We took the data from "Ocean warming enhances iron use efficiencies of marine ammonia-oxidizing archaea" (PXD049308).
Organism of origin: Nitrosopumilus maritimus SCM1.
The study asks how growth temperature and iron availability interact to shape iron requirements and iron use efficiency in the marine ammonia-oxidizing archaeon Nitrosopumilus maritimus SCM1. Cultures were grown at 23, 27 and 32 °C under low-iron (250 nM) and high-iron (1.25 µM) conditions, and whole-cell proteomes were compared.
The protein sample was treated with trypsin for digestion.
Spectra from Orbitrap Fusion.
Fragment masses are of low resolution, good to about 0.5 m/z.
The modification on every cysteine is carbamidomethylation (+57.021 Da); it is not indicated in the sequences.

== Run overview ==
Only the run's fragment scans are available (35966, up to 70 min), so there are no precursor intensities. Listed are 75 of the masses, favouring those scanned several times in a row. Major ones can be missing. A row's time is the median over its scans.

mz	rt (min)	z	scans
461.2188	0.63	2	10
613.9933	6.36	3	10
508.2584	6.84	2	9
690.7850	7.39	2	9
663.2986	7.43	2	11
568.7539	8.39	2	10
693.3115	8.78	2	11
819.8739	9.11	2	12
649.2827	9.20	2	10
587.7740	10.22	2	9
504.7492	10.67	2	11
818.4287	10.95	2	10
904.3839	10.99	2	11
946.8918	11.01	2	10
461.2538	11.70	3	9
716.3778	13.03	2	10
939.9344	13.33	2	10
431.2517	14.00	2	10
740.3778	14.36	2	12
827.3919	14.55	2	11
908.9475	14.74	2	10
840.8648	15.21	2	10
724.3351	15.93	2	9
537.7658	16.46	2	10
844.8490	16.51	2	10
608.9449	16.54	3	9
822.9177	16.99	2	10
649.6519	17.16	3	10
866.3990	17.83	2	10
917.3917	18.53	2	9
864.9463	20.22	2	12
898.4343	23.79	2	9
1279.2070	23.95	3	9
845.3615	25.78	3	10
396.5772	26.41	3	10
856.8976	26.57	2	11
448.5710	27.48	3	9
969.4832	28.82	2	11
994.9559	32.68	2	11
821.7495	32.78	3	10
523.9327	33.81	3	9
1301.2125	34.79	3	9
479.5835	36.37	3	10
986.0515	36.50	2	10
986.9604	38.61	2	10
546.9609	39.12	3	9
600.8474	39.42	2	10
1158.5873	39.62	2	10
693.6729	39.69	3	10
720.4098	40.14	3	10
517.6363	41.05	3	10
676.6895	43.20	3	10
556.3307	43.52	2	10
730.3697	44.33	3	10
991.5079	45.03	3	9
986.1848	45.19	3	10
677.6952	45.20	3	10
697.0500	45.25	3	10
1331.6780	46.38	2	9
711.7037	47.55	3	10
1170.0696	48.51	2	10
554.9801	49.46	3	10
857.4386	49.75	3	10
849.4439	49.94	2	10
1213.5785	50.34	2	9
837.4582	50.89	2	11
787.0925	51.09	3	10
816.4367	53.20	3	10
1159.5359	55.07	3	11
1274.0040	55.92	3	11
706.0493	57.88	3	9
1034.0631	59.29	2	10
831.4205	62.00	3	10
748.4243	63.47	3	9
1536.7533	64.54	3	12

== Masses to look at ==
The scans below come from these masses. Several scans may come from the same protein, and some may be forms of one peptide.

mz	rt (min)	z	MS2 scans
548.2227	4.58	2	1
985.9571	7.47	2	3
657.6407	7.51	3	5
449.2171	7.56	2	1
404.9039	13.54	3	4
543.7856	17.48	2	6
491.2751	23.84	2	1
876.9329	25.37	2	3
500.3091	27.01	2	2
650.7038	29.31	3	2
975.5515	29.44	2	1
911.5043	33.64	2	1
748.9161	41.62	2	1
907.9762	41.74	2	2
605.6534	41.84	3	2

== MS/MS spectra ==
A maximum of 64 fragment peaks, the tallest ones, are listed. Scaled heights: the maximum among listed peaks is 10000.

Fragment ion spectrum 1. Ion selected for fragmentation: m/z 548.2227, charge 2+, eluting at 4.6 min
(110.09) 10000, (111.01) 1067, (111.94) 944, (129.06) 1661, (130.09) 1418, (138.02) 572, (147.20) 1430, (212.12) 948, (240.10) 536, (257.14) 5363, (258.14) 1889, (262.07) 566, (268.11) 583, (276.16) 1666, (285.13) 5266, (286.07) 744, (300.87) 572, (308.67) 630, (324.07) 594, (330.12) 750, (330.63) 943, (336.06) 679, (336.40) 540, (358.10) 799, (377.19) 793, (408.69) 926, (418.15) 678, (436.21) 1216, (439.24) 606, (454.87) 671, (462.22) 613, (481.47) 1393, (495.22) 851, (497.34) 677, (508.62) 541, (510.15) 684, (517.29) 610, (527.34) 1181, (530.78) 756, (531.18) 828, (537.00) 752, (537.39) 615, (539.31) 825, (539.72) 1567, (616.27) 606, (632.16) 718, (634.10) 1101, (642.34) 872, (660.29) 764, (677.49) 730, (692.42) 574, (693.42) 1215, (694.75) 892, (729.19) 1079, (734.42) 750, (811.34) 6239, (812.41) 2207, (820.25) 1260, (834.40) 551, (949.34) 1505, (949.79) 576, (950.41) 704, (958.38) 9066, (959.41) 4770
Fragment matches:
* 147.20 = y1 +K
* 276.16 = y2 +E
* 436.21 = y3 +C
* 537.39 = y4 +T
* 811.34 = y6 +CN
* 958.38 = y7 +F
* 285.13 = b2 +HF
* 660.29 = b5 +CNT
* 330.63 = b5(2+)
* 820.25 = b6 +C
* 949.34 = b7 +E
* 129.06 = y1-H2O
* 418.15 = y3-H2O
* 642.34 = b5-H2O
* 257.14 = a2
* 531.18 = a4
* 539.31 = prec-H2O(2+)
* 812.41 = y6+i
* 959.41 = y7+i
Ranking: {"HFCNTCEK": "firm"}

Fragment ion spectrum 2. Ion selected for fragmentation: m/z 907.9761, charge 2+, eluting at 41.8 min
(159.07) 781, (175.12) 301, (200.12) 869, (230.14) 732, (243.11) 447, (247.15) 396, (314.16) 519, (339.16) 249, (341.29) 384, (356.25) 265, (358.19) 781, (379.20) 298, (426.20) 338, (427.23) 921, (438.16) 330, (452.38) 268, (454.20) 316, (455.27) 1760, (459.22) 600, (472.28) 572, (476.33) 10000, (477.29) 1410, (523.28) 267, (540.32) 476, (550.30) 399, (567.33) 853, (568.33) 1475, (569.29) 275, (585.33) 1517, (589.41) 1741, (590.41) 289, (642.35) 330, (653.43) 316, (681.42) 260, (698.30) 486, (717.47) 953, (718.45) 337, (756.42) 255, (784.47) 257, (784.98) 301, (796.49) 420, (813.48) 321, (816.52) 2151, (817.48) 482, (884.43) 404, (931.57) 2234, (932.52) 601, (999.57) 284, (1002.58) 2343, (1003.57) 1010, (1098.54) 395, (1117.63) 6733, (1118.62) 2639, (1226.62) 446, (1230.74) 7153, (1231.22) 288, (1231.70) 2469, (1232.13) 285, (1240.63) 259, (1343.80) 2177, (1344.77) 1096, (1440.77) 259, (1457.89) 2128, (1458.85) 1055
Fragment matches:
* 175.12 = y1 +R
* 379.20 = y3 +GF
* 476.33 = y4 +P
* 589.41 = y5 +I
* 717.47 = y6 +Q
* 816.52 = y7 +V
* 931.57 = y8 +D
* 1002.58 = y9 +A
* 1117.63 = y10 +D
* 1230.74 = y11 +L
* 1343.80 = y12 +L
* 1457.89 = y13 +N
* 159.07 = b2 +SA
* 230.14 = b3 +A
* 358.19 = b4 +Q
* 472.28 = b5 +N
* 585.33 = b6 +L
* 698.30 = b7 +L
* 813.48 = b8 +D
* 884.43 = b9 +A
* 999.57 = b10 +D
* 1098.54 = b11 +V
* 1226.62 = b12 +Q
* 459.22 = y4-NH3
* 1440.77 = y13-NH3
* 341.29 = b4-NH3
* 454.20 = b5-H2O
* 455.27 = b5-NH3
* 567.33 = b6-H2O
* 568.33 = b6-NH3
* 681.42 = b7-NH3
* 796.49 = b8-NH3
* 477.29 = y4+i
* 569.29 = b6-NH3+i
* 590.41 = y5+i
* 718.45 = y6+i
* 817.48 = y7+i
* 932.52 = y8+i
* 1003.57 = y9+i
* 1118.62 = y10+i
* 1344.77 = y12+i
* 1458.85 = y13+i
Ranking: {"SAAQNLLDADVQIPGFR": "firm"}

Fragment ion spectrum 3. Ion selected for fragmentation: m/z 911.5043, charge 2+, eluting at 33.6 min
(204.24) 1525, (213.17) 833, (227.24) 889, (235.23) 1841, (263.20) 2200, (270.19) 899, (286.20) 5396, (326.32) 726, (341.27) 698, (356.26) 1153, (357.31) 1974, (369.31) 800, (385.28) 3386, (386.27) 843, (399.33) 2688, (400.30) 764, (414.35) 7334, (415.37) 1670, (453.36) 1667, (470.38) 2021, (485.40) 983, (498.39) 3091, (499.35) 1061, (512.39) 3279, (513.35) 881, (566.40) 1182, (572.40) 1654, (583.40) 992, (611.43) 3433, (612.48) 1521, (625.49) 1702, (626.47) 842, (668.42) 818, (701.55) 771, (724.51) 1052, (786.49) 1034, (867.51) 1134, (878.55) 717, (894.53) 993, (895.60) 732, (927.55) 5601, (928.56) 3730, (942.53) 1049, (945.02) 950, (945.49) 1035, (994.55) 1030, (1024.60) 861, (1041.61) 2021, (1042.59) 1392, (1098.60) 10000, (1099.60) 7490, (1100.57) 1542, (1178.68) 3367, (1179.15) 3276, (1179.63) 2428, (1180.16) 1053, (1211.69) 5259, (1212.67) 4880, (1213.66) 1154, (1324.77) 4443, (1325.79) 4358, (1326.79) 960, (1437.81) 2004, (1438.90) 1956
Fragment matches:
* 204.24 = y2 +GK
* 414.35 = y4 +PL
* 485.40 = y5 +A
* 572.40 = y6 +S
* 701.55 = y7 +E
* 927.55 = y9 +PE
* 1041.61 = y10 +N
* 1098.60 = y11 +G
* 1211.69 = y12 +L
* 1324.77 = y13 +L
* 1437.81 = y14 +I
* 286.20 = b3 +VGE
* 385.28 = b4 +V
* 498.39 = b5 +I
* 611.43 = b6 +L
* 724.51 = b7 +L
* 895.60 = b9 +GN
* 1024.60 = y10-NH3
* 878.55 = b9-NH3
* 357.31 = a4
* 470.38 = a5
* 583.40 = a6
* 386.27 = b4+i
* 415.37 = y4+i
* 499.35 = b5+i
* 612.48 = b6+i
* 928.56 = y9+i
* 1042.59 = y10+i
* 1099.60 = y11+i
* 1212.67 = y12+i
* 1325.79 = y13+i
* 1438.90 = y14+i
Ranking: {"VGEVILLGNPEESAPLGK": "firm"}

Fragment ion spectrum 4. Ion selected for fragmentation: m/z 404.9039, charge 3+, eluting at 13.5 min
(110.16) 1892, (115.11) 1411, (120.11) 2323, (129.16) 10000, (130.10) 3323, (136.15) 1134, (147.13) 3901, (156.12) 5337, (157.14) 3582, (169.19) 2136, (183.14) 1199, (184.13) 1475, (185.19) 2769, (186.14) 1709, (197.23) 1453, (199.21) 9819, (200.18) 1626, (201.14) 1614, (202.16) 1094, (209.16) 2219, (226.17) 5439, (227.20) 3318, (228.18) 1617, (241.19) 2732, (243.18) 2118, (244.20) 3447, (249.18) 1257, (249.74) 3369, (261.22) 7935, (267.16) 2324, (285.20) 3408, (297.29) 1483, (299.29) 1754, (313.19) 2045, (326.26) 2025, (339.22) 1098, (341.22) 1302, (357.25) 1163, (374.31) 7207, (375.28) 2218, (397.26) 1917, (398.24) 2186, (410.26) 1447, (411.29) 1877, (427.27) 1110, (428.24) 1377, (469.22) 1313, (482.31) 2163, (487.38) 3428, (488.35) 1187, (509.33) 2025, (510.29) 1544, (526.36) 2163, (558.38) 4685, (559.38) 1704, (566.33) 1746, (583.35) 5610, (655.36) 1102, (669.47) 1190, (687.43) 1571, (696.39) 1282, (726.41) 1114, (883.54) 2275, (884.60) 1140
Fragment matches:
* 147.13 = y1 +K
* 261.22 = y2 +N
* 374.31 = y3 +L
* 487.38 = y4 +L
* 558.38 = y5 +A
* 687.43 = y6 +E
* 883.54 = y8 +PV
* 427.27 = b4
* 526.36 = b5 +V
* 655.36 = b6 +E
* 726.41 = b7 +A
* 129.16 = y1-H2O
* 243.18 = y2-H2O
* 357.25 = y3-NH3
* 184.13 = b2-H2O
* 313.19 = b3-NH3
* 410.26 = b4-NH3
* 411.29 = b8-H2O(2+)
* 244.20 = y4(2+) or y2-NH3
* 375.28 = y3+i
* 488.35 = y4+i
* 559.38 = y5+i
* 884.60 = y8+i
Ranking: {"SNKPVEALLNK": "firm"}

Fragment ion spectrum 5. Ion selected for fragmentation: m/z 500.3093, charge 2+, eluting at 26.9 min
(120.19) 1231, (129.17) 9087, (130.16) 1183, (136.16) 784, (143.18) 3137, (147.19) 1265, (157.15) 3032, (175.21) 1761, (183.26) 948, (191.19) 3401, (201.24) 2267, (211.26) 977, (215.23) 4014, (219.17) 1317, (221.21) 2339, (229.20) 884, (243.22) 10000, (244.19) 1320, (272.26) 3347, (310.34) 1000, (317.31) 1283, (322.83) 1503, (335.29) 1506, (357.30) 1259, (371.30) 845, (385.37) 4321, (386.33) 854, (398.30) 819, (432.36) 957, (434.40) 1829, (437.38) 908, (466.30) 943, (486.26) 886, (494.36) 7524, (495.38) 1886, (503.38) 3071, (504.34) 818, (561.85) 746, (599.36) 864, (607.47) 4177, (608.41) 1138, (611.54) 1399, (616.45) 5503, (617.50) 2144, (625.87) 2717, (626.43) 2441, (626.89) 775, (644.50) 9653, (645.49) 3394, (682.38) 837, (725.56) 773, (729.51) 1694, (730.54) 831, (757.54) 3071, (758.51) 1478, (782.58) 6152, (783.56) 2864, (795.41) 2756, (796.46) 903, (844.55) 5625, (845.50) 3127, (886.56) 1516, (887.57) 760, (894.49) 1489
Fragment matches:
* 147.19 = y1 +K
* 335.29 = y3 +ST
* 434.40 = y4 +V
* 644.50 = y6 +PI
* 322.83 = y6(2+)
* 757.54 = y7 +I
* 886.56 = y8 +E
* 243.22 = b2 +IE
* 129.17 = y1-H2O
* 317.31 = y3-H2O
* 626.43 = y6-H2O
* 215.23 = a2
* 645.49 = y6+i
* 758.51 = y7+i
* 887.57 = y8+i
Ranking: {"IEIPIVSTK": "firm"}

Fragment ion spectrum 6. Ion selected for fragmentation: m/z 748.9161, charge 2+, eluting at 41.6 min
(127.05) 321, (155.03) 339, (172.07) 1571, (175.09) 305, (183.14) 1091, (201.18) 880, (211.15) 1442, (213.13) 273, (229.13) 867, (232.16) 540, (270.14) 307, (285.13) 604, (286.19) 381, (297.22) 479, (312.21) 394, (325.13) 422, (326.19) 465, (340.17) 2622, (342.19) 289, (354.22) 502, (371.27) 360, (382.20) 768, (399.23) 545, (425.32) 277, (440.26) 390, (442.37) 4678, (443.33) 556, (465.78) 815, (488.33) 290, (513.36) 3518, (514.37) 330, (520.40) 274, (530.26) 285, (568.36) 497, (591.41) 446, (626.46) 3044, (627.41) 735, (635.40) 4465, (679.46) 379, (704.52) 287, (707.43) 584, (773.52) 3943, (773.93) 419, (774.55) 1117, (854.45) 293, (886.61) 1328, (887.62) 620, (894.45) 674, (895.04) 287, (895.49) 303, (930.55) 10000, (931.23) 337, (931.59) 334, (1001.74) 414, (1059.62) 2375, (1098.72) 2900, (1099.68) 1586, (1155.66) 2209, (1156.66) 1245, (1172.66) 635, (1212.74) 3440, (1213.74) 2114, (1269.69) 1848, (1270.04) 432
Fragment matches:
* 175.09 = y1 +R
* 232.16 = y2 +G
* 442.37 = y4 +PI
* 513.36 = y5 +A
* 626.46 = y6 +L
* 773.52 = y7 +F
* 886.61 = y8 +L
* 1001.74 = y9 +D
* 1098.72 = y10 +P
* 1155.66 = y11 +G
* 1212.74 = y12 +G
* 172.07 = b2 +GN
* 285.13 = b3 +L
* 342.19 = b4 +G
* 399.23 = b5 +G
* 425.32 = y4-NH3
* 155.03 = b2-NH3
* 325.13 = b4-NH3
* 382.20 = b5-NH3
* 707.43 = b8-NH3
* 854.45 = b9-NH3
* 371.27 = a5
* 443.33 = y4+i
* 514.37 = y5+i
* 627.41 = y6+i
* 887.62 = y8+i
* 1099.68 = y10+i
* 1156.66 = y11+i
* 1213.74 = y12+i
Ranking: {"GNLGGPDLFLAPIGR": "firm"}

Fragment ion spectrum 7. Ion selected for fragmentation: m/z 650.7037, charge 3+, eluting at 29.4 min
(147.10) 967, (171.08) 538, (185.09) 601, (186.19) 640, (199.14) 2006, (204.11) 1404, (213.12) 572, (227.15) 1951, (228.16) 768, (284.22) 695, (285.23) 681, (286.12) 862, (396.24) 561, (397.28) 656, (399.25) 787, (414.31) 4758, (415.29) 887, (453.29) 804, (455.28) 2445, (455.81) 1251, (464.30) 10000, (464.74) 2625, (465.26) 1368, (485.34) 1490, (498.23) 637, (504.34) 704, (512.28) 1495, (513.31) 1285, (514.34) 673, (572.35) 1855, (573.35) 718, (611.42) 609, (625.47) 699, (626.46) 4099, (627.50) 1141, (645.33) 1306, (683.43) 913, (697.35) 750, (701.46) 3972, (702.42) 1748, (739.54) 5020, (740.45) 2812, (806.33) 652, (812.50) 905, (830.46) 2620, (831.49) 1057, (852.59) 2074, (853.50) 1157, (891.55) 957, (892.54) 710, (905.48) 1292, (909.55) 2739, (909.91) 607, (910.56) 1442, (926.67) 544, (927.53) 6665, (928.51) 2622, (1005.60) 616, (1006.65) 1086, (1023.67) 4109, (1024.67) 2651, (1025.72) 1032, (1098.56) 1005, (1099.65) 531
Compared with scan 3, the neutral mass is about 128.10 Da heavier. Shared peaks include scan 3's y2, y5, y6, y7, y9 and y11. Moved by the same mass: that scan's b5 to 626.46 (b6 here), b6 to 739.54 (b7 here), b7 to 852.59 (b8 here), b9 to 1023.67 (b10 here).
Fragment matches:
* 147.10 = y1 +K
* 204.11 = y2 +G
* 485.34 = y5 +APL
* 572.35 = y6 +S
* 701.46 = y7 +E
* 830.46 = y8 +E
* 927.53 = y9 +P
* 464.30 = y9(2+)
* 1098.56 = y11 +GN
* 626.46 = b6
* 739.54 = b7 +L
* 852.59 = b8 +L
* 1023.67 = b10 +GN
* 625.47 = b12(2+) +PE
* 186.19 = y2-H2O
* 683.43 = y7-H2O
* 812.50 = y8-H2O
* 1005.60 = b10-H2O
* 1006.65 = b10-NH3
* 414.31 = y4 or b4
* 455.28 = b9(2+) or y9-H2O(2+)
* 512.28 = b10(2+) or y10-H2O(2+)
* 909.55 = b9 or y9-H2O
* 573.35 = y6+i
* 627.50 = b6+i
* 702.42 = y7+i
* 740.45 = b7+i
* 831.49 = y8+i
* 853.50 = b8+i
* 928.51 = y9+i
* 1024.67 = b10+i
* 1099.65 = y11+i
Ranking: {"KVGEVILLGNPEESAPLGK": "firm"}

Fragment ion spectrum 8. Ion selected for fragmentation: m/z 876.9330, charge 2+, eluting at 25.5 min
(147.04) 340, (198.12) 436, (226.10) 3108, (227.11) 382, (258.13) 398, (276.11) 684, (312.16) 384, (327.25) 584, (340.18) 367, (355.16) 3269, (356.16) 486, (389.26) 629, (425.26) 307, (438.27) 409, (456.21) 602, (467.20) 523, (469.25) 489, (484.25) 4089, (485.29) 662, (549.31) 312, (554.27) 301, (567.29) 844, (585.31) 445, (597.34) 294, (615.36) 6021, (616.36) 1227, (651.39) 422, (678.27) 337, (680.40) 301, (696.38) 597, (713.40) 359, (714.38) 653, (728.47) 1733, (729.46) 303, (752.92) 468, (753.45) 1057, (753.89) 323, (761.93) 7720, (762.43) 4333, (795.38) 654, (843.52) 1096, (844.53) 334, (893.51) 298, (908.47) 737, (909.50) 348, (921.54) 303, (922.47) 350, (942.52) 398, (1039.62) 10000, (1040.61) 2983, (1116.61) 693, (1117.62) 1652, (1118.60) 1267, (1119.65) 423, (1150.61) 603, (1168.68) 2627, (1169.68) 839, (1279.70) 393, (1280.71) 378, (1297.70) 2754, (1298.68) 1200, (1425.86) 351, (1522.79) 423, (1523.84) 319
Fragment matches:
* 147.04 = y1 +K
* 276.11 = y2 +E
* 389.26 = y3 +I
* 615.36 = y5 +PE
* 728.47 = y6 +I
* 843.52 = y7 +D
* 942.52 = y8 +V
* 1039.62 = y9 +P
* 1168.68 = y10 +E
* 1297.70 = y11 +E
* 1425.86 = y12 +Q
* 713.40 = y12(2+)
* 1522.79 = y13 +P
* 761.93 = y13(2+)
* 456.21 = b4
* 585.31 = b5 +E
* 714.38 = b6 +E
* 258.13 = y2-H2O
* 597.34 = y5-H2O
* 1150.61 = y10-H2O
* 1279.70 = y11-H2O
* 438.27 = b4-H2O
* 567.29 = b5-H2O
* 696.38 = b6-H2O
* 893.51 = b8-NH3
* 616.36 = y5+i
* 729.46 = y6+i
* 844.53 = y7+i
* 1040.61 = y9+i
* 1169.68 = y10+i
* 1298.68 = y11+i
* 1523.84 = y13+i
Ranking: {"ETPQEEPVDIPEIEK": "firm"}

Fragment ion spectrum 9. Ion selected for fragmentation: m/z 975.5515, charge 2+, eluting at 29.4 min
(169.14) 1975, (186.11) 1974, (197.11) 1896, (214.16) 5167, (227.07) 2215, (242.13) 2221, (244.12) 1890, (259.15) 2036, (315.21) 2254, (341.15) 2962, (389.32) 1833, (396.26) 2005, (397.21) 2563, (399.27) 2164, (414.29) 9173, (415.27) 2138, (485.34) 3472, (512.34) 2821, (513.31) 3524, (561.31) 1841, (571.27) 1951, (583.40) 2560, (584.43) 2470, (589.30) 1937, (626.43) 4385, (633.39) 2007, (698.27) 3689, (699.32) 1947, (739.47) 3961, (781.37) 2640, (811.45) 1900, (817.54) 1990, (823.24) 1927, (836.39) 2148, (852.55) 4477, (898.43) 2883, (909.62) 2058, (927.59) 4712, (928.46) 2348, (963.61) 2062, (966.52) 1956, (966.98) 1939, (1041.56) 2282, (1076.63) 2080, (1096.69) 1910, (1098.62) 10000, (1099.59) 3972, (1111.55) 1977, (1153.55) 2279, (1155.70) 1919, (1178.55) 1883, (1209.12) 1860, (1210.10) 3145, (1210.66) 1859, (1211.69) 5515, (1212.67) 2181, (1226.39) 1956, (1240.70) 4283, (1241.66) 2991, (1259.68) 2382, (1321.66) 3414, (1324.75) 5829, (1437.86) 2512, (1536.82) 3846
Same neutral mass as scan 7, at another charge and at about the same time. Shared peaks include scan 7's b6, b7, b8, y5, y9 and y11.
Fragment matches:
* 485.34 = y5
* 927.59 = y9
* 1041.56 = y10 +N
* 1098.62 = y11 +G
* 1211.69 = y12 +L
* 1324.75 = y13 +L
* 1437.86 = y14 +I
* 513.31 = b5
* 626.43 = b6 +I
* 739.47 = b7 +L
* 852.55 = b8 +L
* 909.62 = b9 +G
* 817.54 = b16(2+)
* 186.11 = y2-H2O
* 397.21 = b4-NH3
* 396.26 = b4-H2O or y4-H2O
* 414.29 = y4 or b4
* 512.34 = b10(2+) or y10-H2O(2+)
* 1536.82 = y15 or b15
* 966.52 = prec-H2O(2+)
* 928.46 = y9+i
* 1099.59 = y11+i
* 1212.67 = y12+i
Ranking: {"KVGEVILLGNPEESAPLGK": "firm"}

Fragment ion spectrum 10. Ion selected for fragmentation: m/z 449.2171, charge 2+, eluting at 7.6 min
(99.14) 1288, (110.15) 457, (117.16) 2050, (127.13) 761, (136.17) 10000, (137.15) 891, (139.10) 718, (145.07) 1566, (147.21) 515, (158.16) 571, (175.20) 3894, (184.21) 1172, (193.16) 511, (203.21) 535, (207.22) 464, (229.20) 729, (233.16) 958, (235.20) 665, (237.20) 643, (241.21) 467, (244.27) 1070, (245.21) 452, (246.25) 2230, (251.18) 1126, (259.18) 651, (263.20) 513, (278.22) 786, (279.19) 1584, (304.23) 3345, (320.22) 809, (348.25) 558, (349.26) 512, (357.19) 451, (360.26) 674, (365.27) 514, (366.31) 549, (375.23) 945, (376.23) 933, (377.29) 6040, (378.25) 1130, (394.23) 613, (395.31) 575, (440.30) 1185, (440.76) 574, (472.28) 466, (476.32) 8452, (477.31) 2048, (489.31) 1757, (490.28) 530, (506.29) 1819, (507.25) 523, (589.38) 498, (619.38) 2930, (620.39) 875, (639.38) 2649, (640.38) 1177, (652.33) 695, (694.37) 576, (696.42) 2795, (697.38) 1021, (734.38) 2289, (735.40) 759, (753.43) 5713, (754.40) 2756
Fragment matches:
* 175.20 = y1 +R
* 246.25 = y2 +A
* 377.29 = y3 +M
* 476.32 = y4 +V
* 639.38 = y5 +Y
* 320.22 = y5(2+)
* 696.42 = y6 +G
* 753.43 = y7 +G
* 145.07 = b2 +GS
* 259.18 = b4 +GG
* 652.33 = b7 +YVM
* 158.16 = y1-NH3
* 229.20 = y2-NH3
* 360.26 = y3-NH3
* 127.13 = b2-H2O
* 184.21 = b3-H2O
* 241.21 = b4-H2O
* 117.16 = a2
* 394.23 = a5
* 440.30 = prec-H2O(2+)
* 136.17 = imm. Y
* 378.25 = y3+i
* 477.31 = y4+i
* 640.38 = y5+i
* 697.38 = y6+i
* 754.40 = y7+i
Ranking: {"GSGGYVMAR": "firm"}

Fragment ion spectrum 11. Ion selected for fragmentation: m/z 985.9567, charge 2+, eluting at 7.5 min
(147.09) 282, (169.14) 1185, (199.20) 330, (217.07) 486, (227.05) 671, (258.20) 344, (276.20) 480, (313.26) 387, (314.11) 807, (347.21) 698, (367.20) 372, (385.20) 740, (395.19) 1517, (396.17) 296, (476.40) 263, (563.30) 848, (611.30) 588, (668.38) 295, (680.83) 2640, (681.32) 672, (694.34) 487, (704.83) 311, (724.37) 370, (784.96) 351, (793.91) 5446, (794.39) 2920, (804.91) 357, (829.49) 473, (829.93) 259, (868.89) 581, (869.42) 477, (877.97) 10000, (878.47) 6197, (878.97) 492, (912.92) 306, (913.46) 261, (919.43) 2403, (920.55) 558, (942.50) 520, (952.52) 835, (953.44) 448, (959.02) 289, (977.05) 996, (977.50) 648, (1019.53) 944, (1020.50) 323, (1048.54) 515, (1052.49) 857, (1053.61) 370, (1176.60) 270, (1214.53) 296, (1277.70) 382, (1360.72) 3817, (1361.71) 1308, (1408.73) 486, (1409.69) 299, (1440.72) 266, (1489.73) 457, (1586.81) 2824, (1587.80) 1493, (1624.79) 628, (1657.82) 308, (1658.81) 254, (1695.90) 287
Fragment matches:
* 147.09 = y1 +K
* 276.20 = y2 +E
* 347.21 = y3 +A
* 476.40 = y4 +E
* 563.30 = y5 +S
* 694.34 = y6 +M
* 919.43 = y8 +PQ
* 1048.54 = y9 +E
* 1176.60 = y10 +K
* 1360.72 = y12 +PS
* 680.83 = y12(2+)
* 1489.73 = y13 +E
* 1586.81 = y14 +P
* 793.91 = y14(2+)
* 1657.82 = y15 +A
* 829.49 = y15(2+)
* 877.97 = y16(2+) +P
* 942.50 = y17(2+) +E
* 217.07 = b2 +SE
* 314.11 = b3 +P
* 385.20 = b4 +A
* 611.30 = b6 +PE
* 1052.49 = b10
* 1277.70 = b12 +PQ
* 1408.73 = b13 +M
* 704.83 = b13(2+)
* 1624.79 = b15 +SE
* 1695.90 = b16 +A
* 912.92 = b17(2+) +E
* 258.20 = y2-H2O
* 199.20 = b2-H2O
* 367.20 = b4-H2O
* 977.05 = prec-H2O(2+)
* 920.55 = y8+i
* 1053.61 = b10+i
* 1361.71 = y12+i
* 1409.69 = b13+i
* 1587.80 = y14+i
* 1658.81 = y15+i
Ranking: {"SEPAPEPSKEPQMSEAEK": "firm"}

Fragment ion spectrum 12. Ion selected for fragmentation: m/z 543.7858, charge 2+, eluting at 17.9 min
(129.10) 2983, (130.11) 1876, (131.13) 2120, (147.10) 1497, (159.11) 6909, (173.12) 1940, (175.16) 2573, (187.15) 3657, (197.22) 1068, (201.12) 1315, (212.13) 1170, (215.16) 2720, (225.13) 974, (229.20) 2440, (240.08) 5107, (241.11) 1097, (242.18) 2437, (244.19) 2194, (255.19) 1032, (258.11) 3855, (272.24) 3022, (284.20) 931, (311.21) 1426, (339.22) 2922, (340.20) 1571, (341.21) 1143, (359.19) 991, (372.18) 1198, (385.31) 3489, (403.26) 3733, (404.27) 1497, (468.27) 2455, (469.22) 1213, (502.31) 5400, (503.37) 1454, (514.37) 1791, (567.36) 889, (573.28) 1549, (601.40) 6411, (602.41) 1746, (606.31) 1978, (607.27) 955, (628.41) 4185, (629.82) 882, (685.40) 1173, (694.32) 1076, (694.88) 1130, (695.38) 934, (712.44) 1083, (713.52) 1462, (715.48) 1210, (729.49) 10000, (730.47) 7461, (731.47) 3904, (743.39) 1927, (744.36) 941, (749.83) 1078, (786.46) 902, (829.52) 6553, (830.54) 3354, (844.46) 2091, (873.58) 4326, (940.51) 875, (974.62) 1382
Fragment matches:
* 175.16 = y1 +R
* 272.24 = y2 +P
* 403.26 = y3 +M
* 502.31 = y4 +V
* 601.40 = y5 +V
* 730.47 = y6 +E
* 829.52 = y7 +V
* 258.11 = b2 +EQ
* 255.19 = y2-NH3
* 385.31 = y3-H2O
* 712.44 = y6-H2O
* 940.51 = y8-NH3
* 240.08 = b2-H2O
* 339.22 = b3-H2O
* 468.27 = b4-H2O
* 567.36 = b5-H2O
* 503.37 = y4+i
* 602.41 = y5+i
* 731.47 = y6+i
* 830.54 = y7+i
Ranking: {"EQVEVVMPR": "firm"}

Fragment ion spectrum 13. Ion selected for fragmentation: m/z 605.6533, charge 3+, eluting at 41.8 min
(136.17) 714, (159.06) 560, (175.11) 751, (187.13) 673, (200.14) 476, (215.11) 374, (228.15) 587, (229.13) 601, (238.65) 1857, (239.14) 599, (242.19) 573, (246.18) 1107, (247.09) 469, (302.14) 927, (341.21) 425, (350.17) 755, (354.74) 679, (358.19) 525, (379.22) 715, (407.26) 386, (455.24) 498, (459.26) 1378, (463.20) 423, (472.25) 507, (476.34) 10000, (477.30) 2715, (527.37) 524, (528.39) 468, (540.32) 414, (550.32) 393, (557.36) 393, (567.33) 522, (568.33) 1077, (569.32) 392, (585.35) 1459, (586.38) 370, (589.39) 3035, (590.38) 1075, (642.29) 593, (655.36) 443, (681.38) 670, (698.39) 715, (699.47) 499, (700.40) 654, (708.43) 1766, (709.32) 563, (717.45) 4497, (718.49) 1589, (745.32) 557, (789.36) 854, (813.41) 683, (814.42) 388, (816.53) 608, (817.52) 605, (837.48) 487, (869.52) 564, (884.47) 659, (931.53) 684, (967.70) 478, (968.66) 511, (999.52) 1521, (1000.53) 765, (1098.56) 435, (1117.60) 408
The same neutral mass as scan 2, at another charge and at about the same time. Shared peaks include that scan's y1, y3, y4, y5, y6, y7, y8 and y10.
Fragment matches:
* 175.11 = y1 +R
* 379.22 = y3 +GF
* 476.34 = y4 +P
* 238.65 = y4(2+)
* 589.39 = y5 +I
* 717.45 = y6 +Q
* 816.53 = y7 +V
* 931.53 = y8 +D
* 1117.60 = y10 +DA
* 159.06 = b2 +SA
* 358.19 = b4 +AQ
* 472.25 = b5 +N
* 585.35 = b6 +L
* 698.39 = b7 +L
* 813.41 = b8 +D
* 407.26 = b8(2+)
* 884.47 = b9 +A
* 999.52 = b10 +D
* 1098.56 = b11 +V
* 459.26 = y4-NH3
* 700.40 = y6-NH3
* 341.21 = b4-NH3
* 455.24 = b5-NH3
* 567.33 = b6-H2O
* 568.33 = b6-NH3
* 681.38 = b7-NH3
* 557.36 = a6
* 477.30 = y4+i
* 569.32 = b6-NH3+i
* 586.38 = b6+i
* 590.38 = y5+i
* 718.49 = y6+i
* 814.42 = b8+i
* 1000.53 = b10+i
Ranking: {"SAAQNLLDADVQIPGFR": "firm"}

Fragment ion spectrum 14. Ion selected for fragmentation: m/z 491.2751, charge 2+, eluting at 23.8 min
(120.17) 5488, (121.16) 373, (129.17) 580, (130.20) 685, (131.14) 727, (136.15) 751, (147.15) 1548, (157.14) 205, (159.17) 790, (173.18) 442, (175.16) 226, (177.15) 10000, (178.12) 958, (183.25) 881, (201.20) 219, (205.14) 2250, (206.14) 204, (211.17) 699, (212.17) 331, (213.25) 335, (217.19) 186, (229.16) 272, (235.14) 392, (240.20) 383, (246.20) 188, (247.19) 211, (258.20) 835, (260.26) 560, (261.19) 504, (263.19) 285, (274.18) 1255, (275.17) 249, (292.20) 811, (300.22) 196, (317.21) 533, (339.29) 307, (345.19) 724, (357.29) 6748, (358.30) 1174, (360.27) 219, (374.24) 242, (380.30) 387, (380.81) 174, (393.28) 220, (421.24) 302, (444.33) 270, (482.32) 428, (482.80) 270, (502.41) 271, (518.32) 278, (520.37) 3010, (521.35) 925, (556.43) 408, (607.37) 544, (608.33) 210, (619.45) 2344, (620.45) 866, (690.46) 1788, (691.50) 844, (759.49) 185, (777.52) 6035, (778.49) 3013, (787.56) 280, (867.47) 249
Fragment matches:
* 147.15 = y1 +K
* 260.26 = y2 +I
* 357.29 = y3 +P
* 520.37 = y4 +Y
* 619.45 = y5 +V
* 690.46 = y6 +A
* 777.52 = y7 +S
* 205.14 = b2 +GF
* 292.20 = b3 +S
* 129.17 = y1-H2O
* 130.20 = y1-NH3
* 339.29 = y3-H2O
* 759.49 = y7-H2O
* 274.18 = b3-H2O
* 345.19 = b4-H2O
* 444.33 = b5-H2O
* 607.37 = b6-H2O
* 177.15 = a2
* 482.32 = prec-H2O(2+)
* 120.17 = imm. F
* 136.15 = imm. Y
* 358.30 = y3+i
* 521.35 = y4+i
* 608.33 = b6-H2O+i
* 620.45 = y5+i
* 691.50 = y6+i
* 778.49 = y7+i
Ranking: {"GFSAVYPIK": "firm"}

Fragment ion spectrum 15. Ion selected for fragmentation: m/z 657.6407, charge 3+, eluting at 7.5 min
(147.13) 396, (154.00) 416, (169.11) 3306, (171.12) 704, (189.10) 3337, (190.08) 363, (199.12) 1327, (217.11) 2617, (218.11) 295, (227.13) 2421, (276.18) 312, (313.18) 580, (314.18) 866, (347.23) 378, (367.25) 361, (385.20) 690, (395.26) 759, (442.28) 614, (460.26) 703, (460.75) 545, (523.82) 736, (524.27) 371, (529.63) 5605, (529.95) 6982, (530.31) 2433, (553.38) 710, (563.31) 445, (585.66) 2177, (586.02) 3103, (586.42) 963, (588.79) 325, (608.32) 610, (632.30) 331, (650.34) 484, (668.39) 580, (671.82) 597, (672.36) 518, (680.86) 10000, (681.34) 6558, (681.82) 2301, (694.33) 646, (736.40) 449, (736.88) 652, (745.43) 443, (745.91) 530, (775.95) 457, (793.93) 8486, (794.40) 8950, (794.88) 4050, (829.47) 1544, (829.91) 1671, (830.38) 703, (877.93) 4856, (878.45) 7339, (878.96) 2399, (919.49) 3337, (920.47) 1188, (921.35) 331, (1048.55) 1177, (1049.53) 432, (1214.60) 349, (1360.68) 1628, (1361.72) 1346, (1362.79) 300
Same neutral mass as scan 11, in a different charge state and at about the same time. The peaks in common include scan 11's y6, y8, y9, y12, y12(2+), y14(2+), y15(2+) and y16(2+).
Fragment matches:
* 147.13 = y1 +K
* 276.18 = y2 +E
* 347.23 = y3 +A
* 563.31 = y5 +SE
* 694.33 = y6 +M
* 919.49 = y8 +PQ
* 460.26 = y8(2+)
* 1048.55 = y9 +E
* 588.79 = y10(2+) +K
* 632.30 = y11(2+) +S
* 1360.68 = y12 +P
* 680.86 = y12(2+)
* 745.43 = y13(2+) +E
* 793.93 = y14(2+) +P
* 529.95 = y14(3+)
* 829.47 = y15(2+) +A
* 877.93 = y16(2+) +P
* 586.02 = y16(3+)
* 217.11 = b2 +SE
* 314.18 = b3 +P
* 385.20 = b4 +A
* 671.82 = y12-H2O(2+)
* 736.40 = y13-H2O(2+)
* 199.12 = b2-H2O
* 367.25 = b4-H2O
* 189.10 = a2
* 920.47 = y8+i
* 1049.53 = y9+i
* 1361.72 = y12+i
Ranking: {"SEPAPEPSKEPQMSEAEK": "firm"}

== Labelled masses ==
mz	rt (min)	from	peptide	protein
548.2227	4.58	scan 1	HFCNTCEK	Zinc-ribbon domain-containing protein (A9A2X7)
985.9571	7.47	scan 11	SEPAPEPSKEPQMSEAEK	Uncharacterized protein (A9A547)
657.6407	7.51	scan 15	SEPAPEPSKEPQMSEAEK	Uncharacterized protein (A9A547)
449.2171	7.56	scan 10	GSGGYVMAR	Zinc-ribbon domain-containing protein (A9A2X7)
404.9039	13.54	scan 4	SNKPVEALLNK	secY
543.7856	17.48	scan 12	EQVEVVMPR	secY
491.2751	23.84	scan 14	GFSAVYPIK	secY
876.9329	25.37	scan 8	ETPQEEPVDIPEIEK	Uncharacterized protein (A9A547)
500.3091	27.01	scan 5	IEIPIVSTK	secY
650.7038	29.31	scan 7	KVGEVILLGNPEESAPLGK	Zinc-ribbon domain-containing protein (A9A2X7)
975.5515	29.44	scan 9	KVGEVILLGNPEESAPLGK	Zinc-ribbon domain-containing protein (A9A2X7)
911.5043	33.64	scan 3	VGEVILLGNPEESAPLGK	Zinc-ribbon domain-containing protein (A9A2X7)
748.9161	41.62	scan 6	GNLGGPDLFLAPIGR	Zinc-ribbon domain-containing protein (A9A2X7)
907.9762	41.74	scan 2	SAAQNLLDADVQIPGFR	secY
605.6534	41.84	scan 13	SAAQNLLDADVQIPGFR	secY

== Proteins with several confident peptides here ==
- Scans 1, 3, 6, 7, 9 and 10: 5 peptides of Zinc-ribbon domain-containing protein (Nmar_0209, A9A2X7). These scans cover residues 12-20, 29-43, 52-59 and 215-233 of its 256 residues.
- Scans 2, 4, 5, 12, 13 and 14: 5 peptides of Protein translocase subunit SecY (secY, A9A599). These scans cover residues 259-267, 270-278, 383-399, 401-411 and 460-468 of its 476 residues.
- Scans 8, 11 and 15: 2 peptides of Uncharacterized protein (Nmar_0056, A9A547). These scans cover residues 21-53 of its 158 residues.